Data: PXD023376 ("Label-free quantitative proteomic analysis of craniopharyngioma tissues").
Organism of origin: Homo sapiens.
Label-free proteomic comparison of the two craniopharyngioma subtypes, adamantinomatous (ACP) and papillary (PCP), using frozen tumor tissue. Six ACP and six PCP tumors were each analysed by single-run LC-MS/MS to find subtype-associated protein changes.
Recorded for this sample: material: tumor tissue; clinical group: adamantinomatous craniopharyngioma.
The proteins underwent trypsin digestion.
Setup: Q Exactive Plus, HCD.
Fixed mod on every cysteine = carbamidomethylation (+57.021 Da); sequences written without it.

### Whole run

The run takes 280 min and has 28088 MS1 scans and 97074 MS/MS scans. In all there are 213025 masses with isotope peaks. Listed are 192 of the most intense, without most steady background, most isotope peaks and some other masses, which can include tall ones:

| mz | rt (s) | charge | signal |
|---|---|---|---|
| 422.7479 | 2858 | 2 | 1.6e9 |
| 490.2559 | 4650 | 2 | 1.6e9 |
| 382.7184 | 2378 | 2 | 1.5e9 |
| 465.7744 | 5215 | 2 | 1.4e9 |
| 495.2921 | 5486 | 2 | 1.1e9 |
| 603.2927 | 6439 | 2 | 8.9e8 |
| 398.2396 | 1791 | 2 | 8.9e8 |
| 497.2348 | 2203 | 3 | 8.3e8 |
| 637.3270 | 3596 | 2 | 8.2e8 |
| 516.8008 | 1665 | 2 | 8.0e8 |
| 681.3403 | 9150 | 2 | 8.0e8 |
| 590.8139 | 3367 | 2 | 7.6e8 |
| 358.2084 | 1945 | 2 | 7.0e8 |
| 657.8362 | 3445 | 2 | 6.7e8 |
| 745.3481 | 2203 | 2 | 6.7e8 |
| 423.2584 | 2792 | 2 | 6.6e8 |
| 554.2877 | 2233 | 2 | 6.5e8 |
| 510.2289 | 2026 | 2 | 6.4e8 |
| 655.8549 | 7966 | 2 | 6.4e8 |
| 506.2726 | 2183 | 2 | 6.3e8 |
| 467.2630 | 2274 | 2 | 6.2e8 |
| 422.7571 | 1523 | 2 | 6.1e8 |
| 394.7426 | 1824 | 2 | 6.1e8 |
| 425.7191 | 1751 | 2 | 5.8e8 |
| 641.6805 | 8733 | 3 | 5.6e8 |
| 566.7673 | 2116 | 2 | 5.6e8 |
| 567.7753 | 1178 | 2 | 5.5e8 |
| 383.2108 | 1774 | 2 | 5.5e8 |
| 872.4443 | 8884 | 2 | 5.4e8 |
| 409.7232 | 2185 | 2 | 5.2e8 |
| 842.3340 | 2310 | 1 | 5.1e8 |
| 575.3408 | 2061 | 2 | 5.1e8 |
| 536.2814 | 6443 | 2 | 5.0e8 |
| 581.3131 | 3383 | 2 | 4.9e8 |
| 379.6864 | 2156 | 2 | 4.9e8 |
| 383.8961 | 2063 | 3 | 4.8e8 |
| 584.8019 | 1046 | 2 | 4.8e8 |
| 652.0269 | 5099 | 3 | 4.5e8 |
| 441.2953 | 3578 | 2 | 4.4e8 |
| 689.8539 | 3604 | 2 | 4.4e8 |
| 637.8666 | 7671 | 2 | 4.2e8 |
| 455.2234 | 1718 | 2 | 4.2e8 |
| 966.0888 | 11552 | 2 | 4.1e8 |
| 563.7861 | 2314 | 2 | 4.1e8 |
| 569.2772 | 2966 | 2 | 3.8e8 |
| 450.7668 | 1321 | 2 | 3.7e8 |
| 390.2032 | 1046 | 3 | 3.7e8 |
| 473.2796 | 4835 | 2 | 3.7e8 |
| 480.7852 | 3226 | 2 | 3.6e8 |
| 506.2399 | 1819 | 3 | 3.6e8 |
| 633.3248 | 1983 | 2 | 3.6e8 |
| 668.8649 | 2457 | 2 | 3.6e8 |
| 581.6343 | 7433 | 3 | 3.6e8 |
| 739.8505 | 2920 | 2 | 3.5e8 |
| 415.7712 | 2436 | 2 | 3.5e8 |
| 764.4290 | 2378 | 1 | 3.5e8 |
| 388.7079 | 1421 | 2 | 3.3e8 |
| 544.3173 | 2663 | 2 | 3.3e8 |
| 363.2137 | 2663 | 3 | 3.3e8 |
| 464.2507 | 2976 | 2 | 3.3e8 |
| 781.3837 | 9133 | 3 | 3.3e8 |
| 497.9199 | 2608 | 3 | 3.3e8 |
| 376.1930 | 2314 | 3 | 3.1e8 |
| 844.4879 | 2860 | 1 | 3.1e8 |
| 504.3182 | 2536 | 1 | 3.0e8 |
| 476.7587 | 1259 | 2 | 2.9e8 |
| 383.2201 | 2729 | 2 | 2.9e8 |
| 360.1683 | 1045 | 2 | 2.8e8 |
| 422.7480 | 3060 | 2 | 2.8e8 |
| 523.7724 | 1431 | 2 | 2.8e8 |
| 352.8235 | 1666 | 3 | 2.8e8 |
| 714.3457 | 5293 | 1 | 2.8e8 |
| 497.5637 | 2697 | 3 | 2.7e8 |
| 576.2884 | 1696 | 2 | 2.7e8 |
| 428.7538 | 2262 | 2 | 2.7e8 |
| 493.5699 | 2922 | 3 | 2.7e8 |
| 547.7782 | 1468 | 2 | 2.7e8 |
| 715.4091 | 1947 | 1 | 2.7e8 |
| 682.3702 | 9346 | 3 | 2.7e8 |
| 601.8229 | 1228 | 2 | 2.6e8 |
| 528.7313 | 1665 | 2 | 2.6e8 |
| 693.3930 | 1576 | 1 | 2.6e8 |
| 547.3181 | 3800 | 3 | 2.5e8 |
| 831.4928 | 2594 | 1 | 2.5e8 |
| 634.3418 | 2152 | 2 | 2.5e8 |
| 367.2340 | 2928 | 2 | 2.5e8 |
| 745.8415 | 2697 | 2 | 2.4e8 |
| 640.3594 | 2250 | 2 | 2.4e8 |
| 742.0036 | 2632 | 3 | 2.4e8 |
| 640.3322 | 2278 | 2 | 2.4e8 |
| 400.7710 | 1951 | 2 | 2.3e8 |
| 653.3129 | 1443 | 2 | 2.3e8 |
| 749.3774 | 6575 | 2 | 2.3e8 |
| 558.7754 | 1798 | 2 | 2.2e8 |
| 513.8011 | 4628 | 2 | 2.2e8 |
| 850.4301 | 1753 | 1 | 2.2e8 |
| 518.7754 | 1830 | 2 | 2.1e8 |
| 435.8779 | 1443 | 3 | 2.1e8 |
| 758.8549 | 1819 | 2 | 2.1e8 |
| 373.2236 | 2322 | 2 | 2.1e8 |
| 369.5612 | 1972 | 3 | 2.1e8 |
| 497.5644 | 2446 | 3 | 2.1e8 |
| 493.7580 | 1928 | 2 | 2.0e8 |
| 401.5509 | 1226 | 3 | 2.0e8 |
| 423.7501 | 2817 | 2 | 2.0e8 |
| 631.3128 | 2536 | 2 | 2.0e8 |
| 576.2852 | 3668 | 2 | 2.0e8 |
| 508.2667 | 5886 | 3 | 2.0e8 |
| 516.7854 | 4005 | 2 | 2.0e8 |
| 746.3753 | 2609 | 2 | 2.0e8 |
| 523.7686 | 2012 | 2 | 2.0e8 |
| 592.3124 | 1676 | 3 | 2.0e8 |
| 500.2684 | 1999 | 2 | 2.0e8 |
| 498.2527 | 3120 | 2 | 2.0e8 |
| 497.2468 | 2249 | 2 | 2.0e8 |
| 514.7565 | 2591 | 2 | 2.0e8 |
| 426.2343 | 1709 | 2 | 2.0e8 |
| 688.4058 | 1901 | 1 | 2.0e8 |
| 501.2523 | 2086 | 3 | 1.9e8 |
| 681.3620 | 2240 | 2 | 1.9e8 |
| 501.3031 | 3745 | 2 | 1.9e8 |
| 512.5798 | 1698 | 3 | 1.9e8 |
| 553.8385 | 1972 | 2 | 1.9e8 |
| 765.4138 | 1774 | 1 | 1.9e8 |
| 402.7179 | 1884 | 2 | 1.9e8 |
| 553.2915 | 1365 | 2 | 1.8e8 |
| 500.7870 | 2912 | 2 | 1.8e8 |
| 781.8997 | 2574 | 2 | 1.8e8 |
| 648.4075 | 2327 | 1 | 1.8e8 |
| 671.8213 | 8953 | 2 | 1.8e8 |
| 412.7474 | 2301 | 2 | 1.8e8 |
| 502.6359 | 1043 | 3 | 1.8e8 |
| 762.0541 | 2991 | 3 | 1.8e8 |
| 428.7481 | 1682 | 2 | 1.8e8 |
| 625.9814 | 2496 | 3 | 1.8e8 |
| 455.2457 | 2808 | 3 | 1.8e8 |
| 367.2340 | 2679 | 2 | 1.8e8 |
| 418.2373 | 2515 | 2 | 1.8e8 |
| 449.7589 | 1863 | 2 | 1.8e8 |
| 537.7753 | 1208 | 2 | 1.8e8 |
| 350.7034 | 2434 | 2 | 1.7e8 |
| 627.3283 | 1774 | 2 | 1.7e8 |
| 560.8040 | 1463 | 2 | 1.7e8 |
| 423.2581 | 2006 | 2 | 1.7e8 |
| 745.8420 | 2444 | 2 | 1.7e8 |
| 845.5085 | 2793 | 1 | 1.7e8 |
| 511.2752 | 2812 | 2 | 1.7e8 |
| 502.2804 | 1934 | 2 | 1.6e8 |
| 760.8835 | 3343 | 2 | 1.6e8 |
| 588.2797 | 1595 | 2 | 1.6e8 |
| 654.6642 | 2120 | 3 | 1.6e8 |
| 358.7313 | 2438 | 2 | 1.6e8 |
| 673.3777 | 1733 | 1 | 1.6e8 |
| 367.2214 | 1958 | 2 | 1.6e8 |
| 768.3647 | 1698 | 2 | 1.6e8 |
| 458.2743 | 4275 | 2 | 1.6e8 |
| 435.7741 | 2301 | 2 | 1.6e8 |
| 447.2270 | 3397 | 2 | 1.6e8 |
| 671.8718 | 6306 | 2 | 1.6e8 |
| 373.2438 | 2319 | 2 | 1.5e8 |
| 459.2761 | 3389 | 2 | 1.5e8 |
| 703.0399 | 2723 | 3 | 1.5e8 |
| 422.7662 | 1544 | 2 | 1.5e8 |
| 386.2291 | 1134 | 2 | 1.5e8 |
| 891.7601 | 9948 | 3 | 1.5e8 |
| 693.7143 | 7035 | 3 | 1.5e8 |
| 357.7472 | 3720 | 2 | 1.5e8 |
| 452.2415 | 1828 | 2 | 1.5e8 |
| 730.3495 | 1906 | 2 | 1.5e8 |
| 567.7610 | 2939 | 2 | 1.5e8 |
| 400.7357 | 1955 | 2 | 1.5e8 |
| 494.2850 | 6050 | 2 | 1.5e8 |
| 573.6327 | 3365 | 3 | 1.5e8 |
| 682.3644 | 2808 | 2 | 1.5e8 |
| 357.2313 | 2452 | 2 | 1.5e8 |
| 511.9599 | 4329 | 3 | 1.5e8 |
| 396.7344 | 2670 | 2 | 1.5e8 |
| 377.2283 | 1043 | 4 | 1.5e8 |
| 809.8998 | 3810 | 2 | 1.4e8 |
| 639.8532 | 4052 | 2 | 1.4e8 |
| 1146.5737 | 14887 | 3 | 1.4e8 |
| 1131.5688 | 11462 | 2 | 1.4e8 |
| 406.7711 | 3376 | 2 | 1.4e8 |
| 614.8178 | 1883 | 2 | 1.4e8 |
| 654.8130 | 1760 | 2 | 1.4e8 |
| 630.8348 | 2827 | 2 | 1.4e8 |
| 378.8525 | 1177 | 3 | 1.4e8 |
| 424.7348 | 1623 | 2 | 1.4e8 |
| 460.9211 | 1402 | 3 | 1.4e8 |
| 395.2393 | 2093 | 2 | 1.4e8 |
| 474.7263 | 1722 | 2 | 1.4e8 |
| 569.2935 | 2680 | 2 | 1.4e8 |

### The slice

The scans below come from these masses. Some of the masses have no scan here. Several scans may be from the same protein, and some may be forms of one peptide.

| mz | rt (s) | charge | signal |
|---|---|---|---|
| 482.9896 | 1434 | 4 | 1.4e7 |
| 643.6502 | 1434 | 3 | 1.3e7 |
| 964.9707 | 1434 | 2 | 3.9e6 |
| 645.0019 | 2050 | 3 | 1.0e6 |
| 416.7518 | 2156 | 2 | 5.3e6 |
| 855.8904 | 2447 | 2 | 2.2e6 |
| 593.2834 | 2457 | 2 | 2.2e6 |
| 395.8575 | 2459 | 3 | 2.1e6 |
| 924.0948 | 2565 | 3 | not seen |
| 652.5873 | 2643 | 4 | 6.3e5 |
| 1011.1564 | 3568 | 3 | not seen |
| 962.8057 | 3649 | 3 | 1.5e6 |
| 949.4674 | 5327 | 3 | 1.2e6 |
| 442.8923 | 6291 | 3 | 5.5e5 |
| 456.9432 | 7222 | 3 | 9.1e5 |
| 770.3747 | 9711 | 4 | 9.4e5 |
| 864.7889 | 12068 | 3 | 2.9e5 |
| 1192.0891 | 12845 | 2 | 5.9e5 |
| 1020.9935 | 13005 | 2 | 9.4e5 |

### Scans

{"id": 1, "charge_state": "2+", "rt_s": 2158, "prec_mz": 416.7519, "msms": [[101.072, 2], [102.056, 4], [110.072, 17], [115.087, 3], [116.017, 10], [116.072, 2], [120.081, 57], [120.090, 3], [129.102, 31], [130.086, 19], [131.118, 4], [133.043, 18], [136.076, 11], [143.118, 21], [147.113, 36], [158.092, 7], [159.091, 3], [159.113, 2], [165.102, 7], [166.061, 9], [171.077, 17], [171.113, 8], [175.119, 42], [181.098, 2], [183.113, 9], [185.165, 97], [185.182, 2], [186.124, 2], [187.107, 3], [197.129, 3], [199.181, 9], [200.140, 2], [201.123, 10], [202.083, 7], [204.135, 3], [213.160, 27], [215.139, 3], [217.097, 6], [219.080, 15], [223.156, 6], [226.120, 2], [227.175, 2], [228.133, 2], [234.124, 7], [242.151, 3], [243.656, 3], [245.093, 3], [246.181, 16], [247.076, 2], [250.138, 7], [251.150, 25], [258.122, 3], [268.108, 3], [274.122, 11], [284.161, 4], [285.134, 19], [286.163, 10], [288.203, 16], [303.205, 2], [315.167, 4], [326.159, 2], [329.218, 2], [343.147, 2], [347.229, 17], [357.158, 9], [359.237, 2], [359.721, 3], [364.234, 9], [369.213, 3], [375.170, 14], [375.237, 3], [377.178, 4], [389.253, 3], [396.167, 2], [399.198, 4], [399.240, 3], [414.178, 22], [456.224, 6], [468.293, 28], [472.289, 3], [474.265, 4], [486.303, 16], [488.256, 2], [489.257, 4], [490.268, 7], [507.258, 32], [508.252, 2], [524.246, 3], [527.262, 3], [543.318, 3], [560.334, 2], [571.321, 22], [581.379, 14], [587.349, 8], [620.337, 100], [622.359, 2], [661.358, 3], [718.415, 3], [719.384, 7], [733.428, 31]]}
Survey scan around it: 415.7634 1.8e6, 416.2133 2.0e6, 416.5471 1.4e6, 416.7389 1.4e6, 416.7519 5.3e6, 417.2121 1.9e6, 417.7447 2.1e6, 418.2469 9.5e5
Assignments: 147.113 y1, 246.181 y2, 347.229 y3, 507.258 y4, 733.428 y6, 213.160 b2, 129.102 y1-H2O, 130.086 y1-NH3, 329.218 y3-H2O, 185.165 a2, 357.158 int. ICT-H2O, 375.170 int. ICT, 488.256 int. LICT, 133.043 imm C(cam)
Peptide: VLICTVK - high, 99%
Protein: Protein O-linked-mannose beta-1,2-N-acetylglucosaminyltransferase 1 (POMGNT1, Q8WZA1)

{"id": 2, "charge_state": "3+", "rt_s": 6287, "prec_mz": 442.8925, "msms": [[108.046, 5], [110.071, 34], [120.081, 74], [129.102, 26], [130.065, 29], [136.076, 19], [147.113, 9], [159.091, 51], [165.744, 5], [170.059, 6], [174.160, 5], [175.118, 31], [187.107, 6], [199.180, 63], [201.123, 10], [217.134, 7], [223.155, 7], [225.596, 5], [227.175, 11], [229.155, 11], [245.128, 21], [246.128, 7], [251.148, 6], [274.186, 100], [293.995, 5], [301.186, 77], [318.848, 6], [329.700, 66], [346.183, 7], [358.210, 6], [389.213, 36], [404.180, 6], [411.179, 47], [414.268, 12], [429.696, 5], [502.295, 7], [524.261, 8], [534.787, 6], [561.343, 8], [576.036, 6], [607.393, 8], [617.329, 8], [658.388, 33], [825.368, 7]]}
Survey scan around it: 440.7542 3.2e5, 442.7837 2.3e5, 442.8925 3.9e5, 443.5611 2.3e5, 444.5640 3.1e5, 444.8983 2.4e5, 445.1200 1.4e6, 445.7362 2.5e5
Assignments: 175.118 y1, 274.186 y2, 389.213 y3, 502.295 y4, 617.329 y5, 411.179 b3, 524.261 b4, 825.368 b6, 404.180 b6-H2O 2+, 246.128 a2, 110.071 imm H, 159.091 imm W
Peptide: CLHIWDLDVR - high, 99%
Protein: Protein O-linked-mannose beta-1,2-N-acetylglucosaminyltransferase 1 (POMGNT1, Q8WZA1)

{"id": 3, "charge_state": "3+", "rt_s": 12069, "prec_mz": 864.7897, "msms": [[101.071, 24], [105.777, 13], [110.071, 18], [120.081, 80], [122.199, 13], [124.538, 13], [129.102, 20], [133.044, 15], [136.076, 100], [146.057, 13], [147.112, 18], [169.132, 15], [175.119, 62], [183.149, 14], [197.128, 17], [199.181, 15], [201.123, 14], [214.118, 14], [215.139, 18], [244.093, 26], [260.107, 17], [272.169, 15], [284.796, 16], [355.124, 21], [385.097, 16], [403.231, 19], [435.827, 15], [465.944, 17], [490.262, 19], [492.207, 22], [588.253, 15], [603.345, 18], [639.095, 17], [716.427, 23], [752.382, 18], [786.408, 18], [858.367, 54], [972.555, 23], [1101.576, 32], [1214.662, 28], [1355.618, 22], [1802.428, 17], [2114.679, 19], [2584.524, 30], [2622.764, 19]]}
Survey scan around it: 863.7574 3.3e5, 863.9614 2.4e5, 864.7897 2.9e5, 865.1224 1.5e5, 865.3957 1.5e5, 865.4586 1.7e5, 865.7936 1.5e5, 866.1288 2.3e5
Assignments: 175.119 y1, 403.231 y3, 490.262 y4, 603.345 y5, 716.427 y6, 972.555 y8, 1101.576 y9, 1214.662 y10, 786.408 b7, 101.071 imm Q, 136.076 imm Y
Peptide: DKENSVLSYQTILEQQILSIDR - fairly high, 90%
Protein: Protein phosphatase 1L (PPM1L, Q5SGD2)

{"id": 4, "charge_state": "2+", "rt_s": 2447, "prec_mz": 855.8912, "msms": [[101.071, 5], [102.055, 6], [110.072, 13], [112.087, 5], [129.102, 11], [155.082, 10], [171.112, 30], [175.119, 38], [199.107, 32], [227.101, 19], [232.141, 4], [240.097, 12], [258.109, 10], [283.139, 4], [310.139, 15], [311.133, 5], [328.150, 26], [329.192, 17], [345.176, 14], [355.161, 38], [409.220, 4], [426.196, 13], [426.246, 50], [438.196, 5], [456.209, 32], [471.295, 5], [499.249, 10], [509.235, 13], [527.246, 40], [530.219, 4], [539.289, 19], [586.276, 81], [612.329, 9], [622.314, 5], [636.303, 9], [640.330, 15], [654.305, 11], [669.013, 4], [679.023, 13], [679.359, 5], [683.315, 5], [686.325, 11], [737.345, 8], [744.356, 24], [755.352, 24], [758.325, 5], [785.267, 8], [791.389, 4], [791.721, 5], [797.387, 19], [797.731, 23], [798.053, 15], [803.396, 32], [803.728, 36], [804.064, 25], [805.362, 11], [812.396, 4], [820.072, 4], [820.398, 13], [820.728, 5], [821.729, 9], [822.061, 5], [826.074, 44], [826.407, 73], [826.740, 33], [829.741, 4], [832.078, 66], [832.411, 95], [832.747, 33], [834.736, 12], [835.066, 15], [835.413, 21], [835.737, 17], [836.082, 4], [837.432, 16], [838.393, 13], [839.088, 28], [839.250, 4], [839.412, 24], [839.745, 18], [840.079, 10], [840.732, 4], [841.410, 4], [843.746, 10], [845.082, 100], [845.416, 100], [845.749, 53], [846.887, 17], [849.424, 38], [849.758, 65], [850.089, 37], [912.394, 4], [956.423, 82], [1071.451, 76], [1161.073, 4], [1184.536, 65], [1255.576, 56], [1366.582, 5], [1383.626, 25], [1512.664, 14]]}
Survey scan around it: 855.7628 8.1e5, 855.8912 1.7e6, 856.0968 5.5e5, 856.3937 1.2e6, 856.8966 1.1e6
Assignments: 175.119 y1, 232.141 y2, 329.192 y3, 426.246 y4, 586.276 y5, 758.325 y7, 956.423 y9, 1071.451 y10, 1184.536 y11, 1255.576 y12, 1383.626 y13, 1512.664 y14, 805.362 y15 2+, 199.107 b2, 328.150 b3, 456.209 b4, 527.246 b5, 640.330 b6, 755.352 b7, 409.220 y4-NH3, 683.315 y13-H2O 2+, 310.139 b3-H2O, 438.196 b4-H2O, 509.235 b5-H2O, 622.314 b6-H2O, 737.345 b7-H2O, 838.393 b8-H2O, 171.112 a2, 499.249 a5, 846.887 p-H2O 2+, 355.161 int. PEQ, 426.196 int. PEQA, 654.305 int. PEQALD, 101.071 imm Q, 102.055 imm E, 112.087 imm R-NH3
Peptide: TPEQALDTPGDCPPGR - high, 99%
Protein: Endosomal/lysosomal proton channel TMEM175 (TMEM175, Q9BSA9)

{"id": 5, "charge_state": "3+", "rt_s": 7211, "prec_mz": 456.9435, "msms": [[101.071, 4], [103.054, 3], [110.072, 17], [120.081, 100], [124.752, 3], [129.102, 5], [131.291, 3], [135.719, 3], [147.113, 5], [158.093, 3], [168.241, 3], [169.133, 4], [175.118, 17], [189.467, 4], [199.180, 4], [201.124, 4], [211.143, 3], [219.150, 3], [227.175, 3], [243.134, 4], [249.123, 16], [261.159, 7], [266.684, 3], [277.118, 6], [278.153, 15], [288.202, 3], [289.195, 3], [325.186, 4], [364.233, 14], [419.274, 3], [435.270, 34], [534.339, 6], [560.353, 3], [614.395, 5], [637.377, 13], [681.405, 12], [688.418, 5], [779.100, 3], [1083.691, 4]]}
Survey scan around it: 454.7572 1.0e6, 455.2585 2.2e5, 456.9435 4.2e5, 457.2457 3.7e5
Assignments: 175.118 y1, 288.202 y2, 435.270 y3, 534.339 y4, 681.405 y5, 227.175 b2, 364.233 b3, 560.353 b5, 688.418 b6, 158.093 y1-NH3, 199.180 a2, 261.159 int. FL, 325.186 int. PVQ, 101.071 imm Q, 110.072 imm H, 120.081 imm F
Peptide: LIHPVQFVFLR - high, 99%
Protein: GDP-Man:Man(3)GlcNAc(2)-PP-Dol alpha-1,2-mannosyltransferase (ALG11, Q2TAA5)

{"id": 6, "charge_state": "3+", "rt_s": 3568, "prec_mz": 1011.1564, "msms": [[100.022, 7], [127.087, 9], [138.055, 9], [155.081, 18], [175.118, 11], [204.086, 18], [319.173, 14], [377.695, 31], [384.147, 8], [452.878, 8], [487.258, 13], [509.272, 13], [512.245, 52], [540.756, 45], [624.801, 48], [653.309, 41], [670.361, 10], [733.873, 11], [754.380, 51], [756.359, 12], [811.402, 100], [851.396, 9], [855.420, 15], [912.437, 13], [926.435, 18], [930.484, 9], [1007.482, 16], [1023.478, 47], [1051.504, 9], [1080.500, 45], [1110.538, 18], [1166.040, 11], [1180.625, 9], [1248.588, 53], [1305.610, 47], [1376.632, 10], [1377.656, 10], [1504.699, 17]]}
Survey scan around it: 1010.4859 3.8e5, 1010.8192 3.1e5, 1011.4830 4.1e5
Assignments: 175.118 y1, 319.173 y3, 926.435 y18 2+, 1023.478 b8, 512.245 b8 2+, 1080.500 b9, 540.756 b9 2+, 1376.632 b26-NH3 2+
Peptide: MAFLRSMWGVLSALGRSGAELCTGCGSR picked at isotope +1 - low, 60%
Protein: Transcription factor A, mitochondrial (TFAM, Q00059), if the peptide is right

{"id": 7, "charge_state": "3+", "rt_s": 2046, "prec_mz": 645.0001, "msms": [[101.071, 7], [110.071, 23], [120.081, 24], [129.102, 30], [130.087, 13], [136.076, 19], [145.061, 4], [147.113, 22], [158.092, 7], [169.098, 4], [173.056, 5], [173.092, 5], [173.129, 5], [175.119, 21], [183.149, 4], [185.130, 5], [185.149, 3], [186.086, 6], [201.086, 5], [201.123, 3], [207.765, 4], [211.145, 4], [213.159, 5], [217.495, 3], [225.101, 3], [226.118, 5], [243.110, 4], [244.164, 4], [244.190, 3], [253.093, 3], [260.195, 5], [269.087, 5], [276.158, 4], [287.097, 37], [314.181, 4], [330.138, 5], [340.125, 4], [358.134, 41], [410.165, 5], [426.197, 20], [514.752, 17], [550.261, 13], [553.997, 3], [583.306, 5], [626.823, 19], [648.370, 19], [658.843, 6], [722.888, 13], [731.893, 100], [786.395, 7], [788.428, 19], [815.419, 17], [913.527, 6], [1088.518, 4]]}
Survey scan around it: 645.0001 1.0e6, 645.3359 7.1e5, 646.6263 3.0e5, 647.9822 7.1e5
Assignments: 147.113 y1, 260.195 y2, 276.158 y4 2+, 648.370 y5, 913.527 y7, 583.306 y9 2+, 626.823 y10 2+, 731.893 y12 2+, 788.428 y13 2+, 173.056 b2, 287.097 b3, 358.134 b4, 129.102 y1-H2O, 130.087 y1-NH3, 722.888 y12-H2O 2+, 269.087 b3-H2O, 340.125 b4-H2O, 550.261 b6-H2O, 145.061 a2, 330.138 a4, 158.092 int. NA-CO, 173.129 int. LS-CO, 183.149 int. IP-CO, 186.086 int. NA, 201.123 int. LS, 211.145 int. IP, 243.110 int. GNA, 253.093 int. HD, 101.071 imm Q, 110.071 imm H, 136.076 imm Y
Peptide: DGNAIPLSHDHKPYQLK - high, 99%
Protein: Protein phosphatase 1L (PPM1L, Q5SGD2)

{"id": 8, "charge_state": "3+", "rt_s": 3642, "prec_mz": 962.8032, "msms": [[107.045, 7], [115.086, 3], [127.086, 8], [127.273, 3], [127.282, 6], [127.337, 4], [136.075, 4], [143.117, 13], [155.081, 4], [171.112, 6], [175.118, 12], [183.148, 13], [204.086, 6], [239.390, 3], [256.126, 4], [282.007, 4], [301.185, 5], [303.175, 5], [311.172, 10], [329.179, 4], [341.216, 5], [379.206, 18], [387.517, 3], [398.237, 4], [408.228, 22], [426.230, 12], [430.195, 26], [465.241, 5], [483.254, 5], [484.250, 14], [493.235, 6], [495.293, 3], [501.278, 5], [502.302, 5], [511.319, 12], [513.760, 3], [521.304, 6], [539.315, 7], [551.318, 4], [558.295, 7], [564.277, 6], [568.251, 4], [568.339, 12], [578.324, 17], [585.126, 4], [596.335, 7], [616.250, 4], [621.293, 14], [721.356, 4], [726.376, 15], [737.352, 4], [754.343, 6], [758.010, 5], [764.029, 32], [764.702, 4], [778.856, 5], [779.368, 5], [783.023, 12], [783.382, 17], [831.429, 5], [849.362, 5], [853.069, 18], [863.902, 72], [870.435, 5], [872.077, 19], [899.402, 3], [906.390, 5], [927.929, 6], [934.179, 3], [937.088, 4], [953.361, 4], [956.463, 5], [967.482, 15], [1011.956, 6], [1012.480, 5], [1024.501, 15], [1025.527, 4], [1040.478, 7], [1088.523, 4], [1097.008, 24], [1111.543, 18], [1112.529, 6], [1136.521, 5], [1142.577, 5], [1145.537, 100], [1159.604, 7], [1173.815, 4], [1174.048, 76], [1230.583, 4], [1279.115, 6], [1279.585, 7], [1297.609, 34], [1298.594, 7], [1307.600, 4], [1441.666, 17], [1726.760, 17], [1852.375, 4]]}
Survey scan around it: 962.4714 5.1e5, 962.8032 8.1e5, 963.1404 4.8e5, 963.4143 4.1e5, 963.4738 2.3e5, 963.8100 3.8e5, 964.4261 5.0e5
Assignments: none
Peptide: no peptide assigned

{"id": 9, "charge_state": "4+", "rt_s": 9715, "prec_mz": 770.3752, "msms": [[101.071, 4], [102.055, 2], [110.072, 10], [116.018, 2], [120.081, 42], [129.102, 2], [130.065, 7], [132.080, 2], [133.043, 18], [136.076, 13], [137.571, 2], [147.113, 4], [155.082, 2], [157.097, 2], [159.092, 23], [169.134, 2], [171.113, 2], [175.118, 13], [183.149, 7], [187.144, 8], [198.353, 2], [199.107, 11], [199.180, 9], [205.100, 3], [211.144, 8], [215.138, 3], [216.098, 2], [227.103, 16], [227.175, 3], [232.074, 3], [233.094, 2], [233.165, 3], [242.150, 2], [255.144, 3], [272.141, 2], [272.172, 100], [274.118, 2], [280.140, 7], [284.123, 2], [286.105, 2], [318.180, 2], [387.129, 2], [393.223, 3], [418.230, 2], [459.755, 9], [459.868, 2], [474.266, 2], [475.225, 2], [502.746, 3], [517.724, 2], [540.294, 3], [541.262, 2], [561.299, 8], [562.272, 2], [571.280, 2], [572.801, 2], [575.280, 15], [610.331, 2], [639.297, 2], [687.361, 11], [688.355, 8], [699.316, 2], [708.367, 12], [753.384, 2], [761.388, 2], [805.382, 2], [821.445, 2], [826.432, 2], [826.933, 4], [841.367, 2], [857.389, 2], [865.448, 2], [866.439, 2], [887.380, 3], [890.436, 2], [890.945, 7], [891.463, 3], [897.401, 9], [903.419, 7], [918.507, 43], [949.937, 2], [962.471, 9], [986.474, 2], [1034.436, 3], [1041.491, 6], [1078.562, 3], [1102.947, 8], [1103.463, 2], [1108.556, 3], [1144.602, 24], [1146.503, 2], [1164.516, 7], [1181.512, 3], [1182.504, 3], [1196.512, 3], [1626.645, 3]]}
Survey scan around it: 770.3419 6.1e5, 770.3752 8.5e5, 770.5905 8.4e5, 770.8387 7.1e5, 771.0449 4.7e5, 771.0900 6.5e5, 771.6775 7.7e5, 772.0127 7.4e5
Assignments: none
Peptide: none found

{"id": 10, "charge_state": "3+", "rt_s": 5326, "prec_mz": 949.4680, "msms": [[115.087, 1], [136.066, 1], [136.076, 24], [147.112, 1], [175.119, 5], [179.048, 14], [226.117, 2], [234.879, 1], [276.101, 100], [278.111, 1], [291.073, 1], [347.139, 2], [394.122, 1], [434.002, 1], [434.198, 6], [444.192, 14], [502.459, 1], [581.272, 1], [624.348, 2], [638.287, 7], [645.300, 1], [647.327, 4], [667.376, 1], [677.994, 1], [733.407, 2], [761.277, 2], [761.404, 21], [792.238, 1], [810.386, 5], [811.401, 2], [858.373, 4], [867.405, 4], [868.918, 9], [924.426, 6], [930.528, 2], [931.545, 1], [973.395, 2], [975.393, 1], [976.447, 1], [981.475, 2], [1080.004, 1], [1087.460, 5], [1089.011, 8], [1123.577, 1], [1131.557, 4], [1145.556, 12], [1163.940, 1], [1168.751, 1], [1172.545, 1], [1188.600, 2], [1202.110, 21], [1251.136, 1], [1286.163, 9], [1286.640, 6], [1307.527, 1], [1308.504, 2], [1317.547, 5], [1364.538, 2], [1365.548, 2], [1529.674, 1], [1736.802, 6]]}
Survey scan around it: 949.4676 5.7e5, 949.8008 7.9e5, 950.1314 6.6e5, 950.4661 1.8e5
Assignments: 179.048 y1, 276.101 y2, 347.139 y3, 444.192 y4, 624.348 b6, 761.404 b7, 811.401 b16 2+, 1736.802 b17, 868.918 b17 2+, 981.475 b19 2+, 1089.011 b21 2+, 1145.556 b22 2+, 1202.110 b23 2+, 1286.163 b25 2+, 1080.004 b21-H2O 2+, 733.407 a7, 226.117 int. PQ, 667.376 int. PQSQLL
Peptide: GLARPEHPPPAPTGQDDPQSQLLPAPC - fairly high, 90%
Protein: Endosomal/lysosomal proton channel TMEM175 (TMEM175, Q9BSA9)

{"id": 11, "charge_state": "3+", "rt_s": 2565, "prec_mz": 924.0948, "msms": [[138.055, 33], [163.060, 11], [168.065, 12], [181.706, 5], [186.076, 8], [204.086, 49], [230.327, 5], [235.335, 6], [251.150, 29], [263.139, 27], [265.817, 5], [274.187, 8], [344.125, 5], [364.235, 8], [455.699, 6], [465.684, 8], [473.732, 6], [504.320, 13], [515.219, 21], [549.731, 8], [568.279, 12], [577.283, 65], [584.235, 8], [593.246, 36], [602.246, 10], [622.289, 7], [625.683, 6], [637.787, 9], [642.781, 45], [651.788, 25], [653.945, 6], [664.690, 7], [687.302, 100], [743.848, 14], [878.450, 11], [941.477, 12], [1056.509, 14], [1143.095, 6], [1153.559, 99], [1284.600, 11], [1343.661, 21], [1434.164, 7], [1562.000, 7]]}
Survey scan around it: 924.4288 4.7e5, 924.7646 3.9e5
Assignments: 941.477 y9, 1056.509 y10, 1153.559 y11, 577.283 y11 2+, 1284.600 y12, 465.684 b8 2+, 515.219 b9 2+, 602.246 b11 2+, 651.788 b12 2+, 687.302 b13 2+, 743.848 b14 2+, 568.279 y11-H2O 2+, 549.731 b10-H2O 2+, 593.246 b11-H2O 2+, 642.781 b12-H2O 2+, 251.150 int. HI, 344.125 int. MPN[+0.9840]
Peptide: TMHGHDHNVSSVAIMPN[+0.9840]GDHIVSASR - low, 40%
Protein: Platelet-activating factor acetylhydrolase IB subunit beta (PAFAH1B1, P43034), if the peptide is right

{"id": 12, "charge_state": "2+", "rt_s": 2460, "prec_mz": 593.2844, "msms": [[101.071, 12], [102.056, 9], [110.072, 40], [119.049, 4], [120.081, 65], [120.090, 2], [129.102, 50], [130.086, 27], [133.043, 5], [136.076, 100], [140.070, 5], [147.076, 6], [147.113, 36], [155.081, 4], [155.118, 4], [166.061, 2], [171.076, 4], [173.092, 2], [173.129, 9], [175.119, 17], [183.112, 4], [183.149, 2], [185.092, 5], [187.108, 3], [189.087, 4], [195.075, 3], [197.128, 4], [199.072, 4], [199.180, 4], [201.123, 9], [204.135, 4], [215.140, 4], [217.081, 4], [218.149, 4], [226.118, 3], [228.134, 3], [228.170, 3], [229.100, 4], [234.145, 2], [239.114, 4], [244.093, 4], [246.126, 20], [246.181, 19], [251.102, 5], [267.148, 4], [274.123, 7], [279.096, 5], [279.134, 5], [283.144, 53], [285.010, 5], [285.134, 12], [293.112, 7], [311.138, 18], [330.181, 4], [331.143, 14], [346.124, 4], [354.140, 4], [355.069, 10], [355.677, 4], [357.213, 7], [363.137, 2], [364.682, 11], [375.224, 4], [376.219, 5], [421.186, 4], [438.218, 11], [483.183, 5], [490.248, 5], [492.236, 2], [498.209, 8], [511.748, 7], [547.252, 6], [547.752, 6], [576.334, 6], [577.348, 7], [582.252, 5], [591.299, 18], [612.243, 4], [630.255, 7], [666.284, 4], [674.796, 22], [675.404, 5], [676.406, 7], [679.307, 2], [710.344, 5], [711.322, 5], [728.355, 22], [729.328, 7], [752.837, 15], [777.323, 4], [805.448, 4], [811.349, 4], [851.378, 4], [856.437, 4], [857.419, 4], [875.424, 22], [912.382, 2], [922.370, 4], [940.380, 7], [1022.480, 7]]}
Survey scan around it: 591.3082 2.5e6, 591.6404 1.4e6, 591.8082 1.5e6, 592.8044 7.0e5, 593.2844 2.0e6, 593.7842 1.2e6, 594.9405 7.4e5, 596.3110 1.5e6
Assignments: 147.113 y1, 246.181 y2, 375.224 y3, 490.248 y4, 591.299 y5, 728.355 y6, 364.682 y6 2+, 875.424 y7, 438.218 y7 2+, 1022.480 y8, 511.748 y8 2+, 311.138 b2, 811.349 b6, 940.380 b7, 129.102 y1-H2O, 130.086 y1-NH3, 228.170 y2-H2O, 357.213 y3-H2O, 710.344 y6-H2O, 711.322 y6-NH3, 355.677 y6-H2O 2+, 857.419 y7-H2O, 922.370 b7-H2O, 283.144 a2, 912.382 a7, 189.087 int. TD-CO, 199.072 int. TD-H2O, 217.081 int. TD, 239.114 int. HT, 285.134 int. FH, 346.124 int. TDE, 354.140 int. HTD, 483.183 int. HTDE, 102.056 imm E, 110.072 imm H, 120.081 imm F, 136.076 imm Y
Peptide: YFFHTDEVK - high, 99%
Protein: Protein phosphatase 1L (PPM1L, Q5SGD2)

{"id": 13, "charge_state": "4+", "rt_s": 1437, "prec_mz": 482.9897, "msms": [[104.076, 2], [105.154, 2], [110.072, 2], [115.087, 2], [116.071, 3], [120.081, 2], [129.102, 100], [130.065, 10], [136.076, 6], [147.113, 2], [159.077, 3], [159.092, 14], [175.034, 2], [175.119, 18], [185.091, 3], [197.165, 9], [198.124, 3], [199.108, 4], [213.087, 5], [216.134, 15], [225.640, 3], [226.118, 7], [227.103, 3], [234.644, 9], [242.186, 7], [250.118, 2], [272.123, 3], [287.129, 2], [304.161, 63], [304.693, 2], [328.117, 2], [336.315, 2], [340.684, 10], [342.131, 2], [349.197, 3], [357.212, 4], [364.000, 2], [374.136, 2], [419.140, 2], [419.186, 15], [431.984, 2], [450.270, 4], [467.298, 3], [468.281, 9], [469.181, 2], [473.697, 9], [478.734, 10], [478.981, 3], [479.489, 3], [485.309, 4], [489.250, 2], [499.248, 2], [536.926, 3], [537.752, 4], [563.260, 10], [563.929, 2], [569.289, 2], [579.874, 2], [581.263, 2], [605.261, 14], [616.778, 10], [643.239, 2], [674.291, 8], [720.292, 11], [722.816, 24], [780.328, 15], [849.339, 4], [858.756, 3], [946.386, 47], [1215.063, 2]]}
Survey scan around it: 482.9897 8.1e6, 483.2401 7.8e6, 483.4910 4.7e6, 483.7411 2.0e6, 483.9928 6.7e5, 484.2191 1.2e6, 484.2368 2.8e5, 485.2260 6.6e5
Assignments: 175.119 y1, 304.161 y2, 419.186 y3, 605.261 y4, 720.292 y5, 849.339 y6, 946.386 y7, 473.697 y7 2+, 537.752 y8 2+, 581.263 y9 2+, 616.778 y10 2+, 674.291 y11 2+, 722.816 y12 2+, 780.328 y13 2+, 563.260 y14 3+, 242.186 b2, 485.309 b4, 349.197 b6 2+, 467.298 b4-H2O, 468.281 b4-NH3, 234.644 b4-NH3 2+, 340.684 b6-NH3 2+, 478.734 p-NH3 4+, 159.077 int. AS, 185.091 int. DP-CO, 198.124 int. SK-H2O, 199.108 int. PE-CO, 213.087 int. DP, 216.134 int. SK, 227.103 int. PE, 342.131 int. PED, 357.212 int. IKD, 499.248 int. PDASK, 159.092 imm W, 478.981 p-NH3 4+ 13C
Peptide: KIKDPDASKPEDWDER - high, 99%
Protein: Calreticulin (CALR, P27797)

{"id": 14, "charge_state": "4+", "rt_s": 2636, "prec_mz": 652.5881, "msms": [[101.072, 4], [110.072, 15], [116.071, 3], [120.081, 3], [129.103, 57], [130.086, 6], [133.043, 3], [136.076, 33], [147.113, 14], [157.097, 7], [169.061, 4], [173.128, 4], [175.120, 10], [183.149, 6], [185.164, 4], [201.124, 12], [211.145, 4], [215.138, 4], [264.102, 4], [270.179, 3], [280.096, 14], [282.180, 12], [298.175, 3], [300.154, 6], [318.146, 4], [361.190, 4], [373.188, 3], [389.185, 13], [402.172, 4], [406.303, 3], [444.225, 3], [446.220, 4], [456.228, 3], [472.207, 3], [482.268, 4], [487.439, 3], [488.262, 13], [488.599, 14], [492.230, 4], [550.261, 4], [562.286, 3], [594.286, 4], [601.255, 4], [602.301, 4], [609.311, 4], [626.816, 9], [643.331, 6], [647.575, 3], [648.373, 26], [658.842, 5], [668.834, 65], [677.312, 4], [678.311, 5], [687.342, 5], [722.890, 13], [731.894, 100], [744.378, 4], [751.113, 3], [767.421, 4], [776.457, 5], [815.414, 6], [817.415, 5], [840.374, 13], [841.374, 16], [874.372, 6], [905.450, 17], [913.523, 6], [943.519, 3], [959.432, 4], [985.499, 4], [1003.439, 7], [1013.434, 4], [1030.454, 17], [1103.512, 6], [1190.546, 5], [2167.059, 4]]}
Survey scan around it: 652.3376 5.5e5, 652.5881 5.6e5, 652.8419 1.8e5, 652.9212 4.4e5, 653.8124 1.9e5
Assignments: 147.113 y1, 648.373 y5, 776.457 y6, 913.523 y7, 626.816 y10 2+, 731.894 y12 2+, 488.262 y12 3+, 157.097 b2, 270.179 b3, 959.432 b9, 1030.454 b10, 130.086 y1-NH3, 722.890 y12-H2O 2+, 1013.434 b10-NH3, 668.834 b13-NH3 2+, 129.103 a2, 647.575 p-H2O 4+, 173.128 int. LS-CO, 183.149 int. IP-CO, 201.124 int. LS, 211.145 int. IP, 282.180 int. AIP, 298.175 int. PLS, 373.188 int. VLC, 550.261 int. PLSHD, 101.072 imm Q, 110.072 imm H, 133.043 imm C(cam), 136.076 imm Y, 488.599 y12 3+ 13C
Peptide: GVLCDKDGNAIPLSHDHKPYQLK picked at isotope +2 - fairly high, 90%
Protein: Protein phosphatase 1L (PPM1L, Q5SGD2)

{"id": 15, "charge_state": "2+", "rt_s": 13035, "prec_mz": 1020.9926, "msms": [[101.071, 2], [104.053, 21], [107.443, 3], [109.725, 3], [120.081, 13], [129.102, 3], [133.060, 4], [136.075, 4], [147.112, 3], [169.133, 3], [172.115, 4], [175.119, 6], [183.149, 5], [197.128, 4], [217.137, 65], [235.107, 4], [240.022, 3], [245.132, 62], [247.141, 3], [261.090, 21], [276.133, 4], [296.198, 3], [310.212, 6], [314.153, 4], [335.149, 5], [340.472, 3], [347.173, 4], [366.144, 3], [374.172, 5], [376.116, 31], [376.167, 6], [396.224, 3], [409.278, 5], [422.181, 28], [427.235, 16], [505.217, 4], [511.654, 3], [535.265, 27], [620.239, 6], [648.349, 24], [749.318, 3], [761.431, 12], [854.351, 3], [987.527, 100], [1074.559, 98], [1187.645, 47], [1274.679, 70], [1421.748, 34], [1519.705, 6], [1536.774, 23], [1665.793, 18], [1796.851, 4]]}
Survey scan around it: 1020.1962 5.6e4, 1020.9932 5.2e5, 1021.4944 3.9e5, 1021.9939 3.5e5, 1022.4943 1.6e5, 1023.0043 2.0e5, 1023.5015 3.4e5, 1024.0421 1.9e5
Assignments: 175.119 y1, 335.149 y2, 422.181 y3, 535.265 y4, 648.349 y5, 761.431 y6, 987.527 y8, 1074.559 y9, 1187.645 y10, 1274.679 y11, 1421.748 y12, 1536.774 y13, 1796.851 y15, 245.132 b2, 376.167 b3, 505.217 b4, 620.239 b5, 217.137 a2, 235.107 int. FS, 261.090 int. ME, 374.172 int. LME, 376.116 int. MED, 104.053 imm M, 120.081 imm F
Peptide: MLMEDFSLSPEIILSCR - high, 99%
Protein: Golgi apparatus protein 1 (GLG1, Q92896)

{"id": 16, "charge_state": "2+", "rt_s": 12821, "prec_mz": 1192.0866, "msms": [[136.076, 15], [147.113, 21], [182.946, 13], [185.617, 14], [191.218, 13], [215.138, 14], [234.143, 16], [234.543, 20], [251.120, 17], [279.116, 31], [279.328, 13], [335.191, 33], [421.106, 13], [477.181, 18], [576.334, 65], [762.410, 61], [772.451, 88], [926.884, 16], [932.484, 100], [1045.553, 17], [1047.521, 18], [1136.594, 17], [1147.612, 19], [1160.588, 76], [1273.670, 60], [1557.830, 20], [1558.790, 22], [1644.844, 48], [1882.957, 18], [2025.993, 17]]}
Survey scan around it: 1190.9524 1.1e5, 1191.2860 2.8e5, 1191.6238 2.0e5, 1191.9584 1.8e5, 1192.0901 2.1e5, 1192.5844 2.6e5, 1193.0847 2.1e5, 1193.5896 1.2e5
Assignments: 147.113 y1, 234.143 y2, 335.191 y3, 576.334 y6, 772.451 y8, 932.484 y9, 1045.553 y10, 1160.588 y11, 1273.670 y12, 1557.830 y15, 1644.844 y16, 279.116 b2, 251.120 a2, 215.138 int. LT
Peptide: MFMSELSGNIIDICPVGALTSK - high, 99%
Protein: NADH-ubiquinone oxidoreductase 75 kDa subunit, mitochondrial (NDUFS1, P28331)

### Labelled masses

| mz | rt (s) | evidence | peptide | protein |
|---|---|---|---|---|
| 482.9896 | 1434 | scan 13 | KIKDPDASKPEDWDER | CALR |
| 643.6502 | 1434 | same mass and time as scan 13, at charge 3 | KIKDPDASKPEDWDER | CALR |
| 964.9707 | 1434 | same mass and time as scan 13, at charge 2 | KIKDPDASKPEDWDER | CALR |
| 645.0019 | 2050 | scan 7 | DGNAIPLSHDHKPYQLK | PPM1L |
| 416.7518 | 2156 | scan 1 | VLICTVK | POMGNT1 |
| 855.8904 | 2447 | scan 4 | TPEQALDTPGDCPPGR | TMEM175 |
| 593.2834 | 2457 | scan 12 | YFFHTDEVK | PPM1L |
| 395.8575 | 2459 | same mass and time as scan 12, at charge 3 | YFFHTDEVK | PPM1L |
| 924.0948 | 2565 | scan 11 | TMHGHDHNVSSVAIMPN[+0.9840]GDHIVSASR (only a guess) | PAFAH1B1, if the peptide is right |
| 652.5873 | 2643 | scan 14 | GVLCDKDGNAIPLSHDHKPYQLK picked at isotope +2 | PPM1L |
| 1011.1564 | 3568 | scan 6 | MAFLRSMWGVLSALGRSGAELCTGCGSR picked at isotope +1 (uncertain) | TFAM, if the peptide is right |
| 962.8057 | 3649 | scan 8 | not assigned | - |
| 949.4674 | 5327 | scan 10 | GLARPEHPPPAPTGQDDPQSQLLPAPC | TMEM175 |
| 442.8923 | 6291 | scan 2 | CLHIWDLDVR | POMGNT1 |
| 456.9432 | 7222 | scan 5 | LIHPVQFVFLR | ALG11 |
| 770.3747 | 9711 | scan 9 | not assigned | - |
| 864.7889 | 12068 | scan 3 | DKENSVLSYQTILEQQILSIDR | PPM1L |
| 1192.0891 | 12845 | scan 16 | MFMSELSGNIIDICPVGALTSK | NDUFS1 |
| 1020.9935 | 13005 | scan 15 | MLMEDFSLSPEIILSCR | GLG1 |

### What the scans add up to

- Scans 1 and 2: 2 peptides of Protein O-linked-mannose beta-1,2-N-acetylglucosaminyltransferase 1 (POMGNT1, Q8WZA1). These scans cover residues 172-178 and 596-605 of its 660 residues.
- Scans 3, 7, 12 and 14: 4 peptides of Protein phosphatase 1L (PPM1L, Q5SGD2). These scans cover residues 38-46, 157-178 and 215-237 of its 360 residues.
- Scans 4 and 10: 2 peptides of Endosomal/lysosomal proton channel TMEM175 (TMEM175, Q9BSA9). These scans cover residues 6-21 and 478-504 of its 504 residues.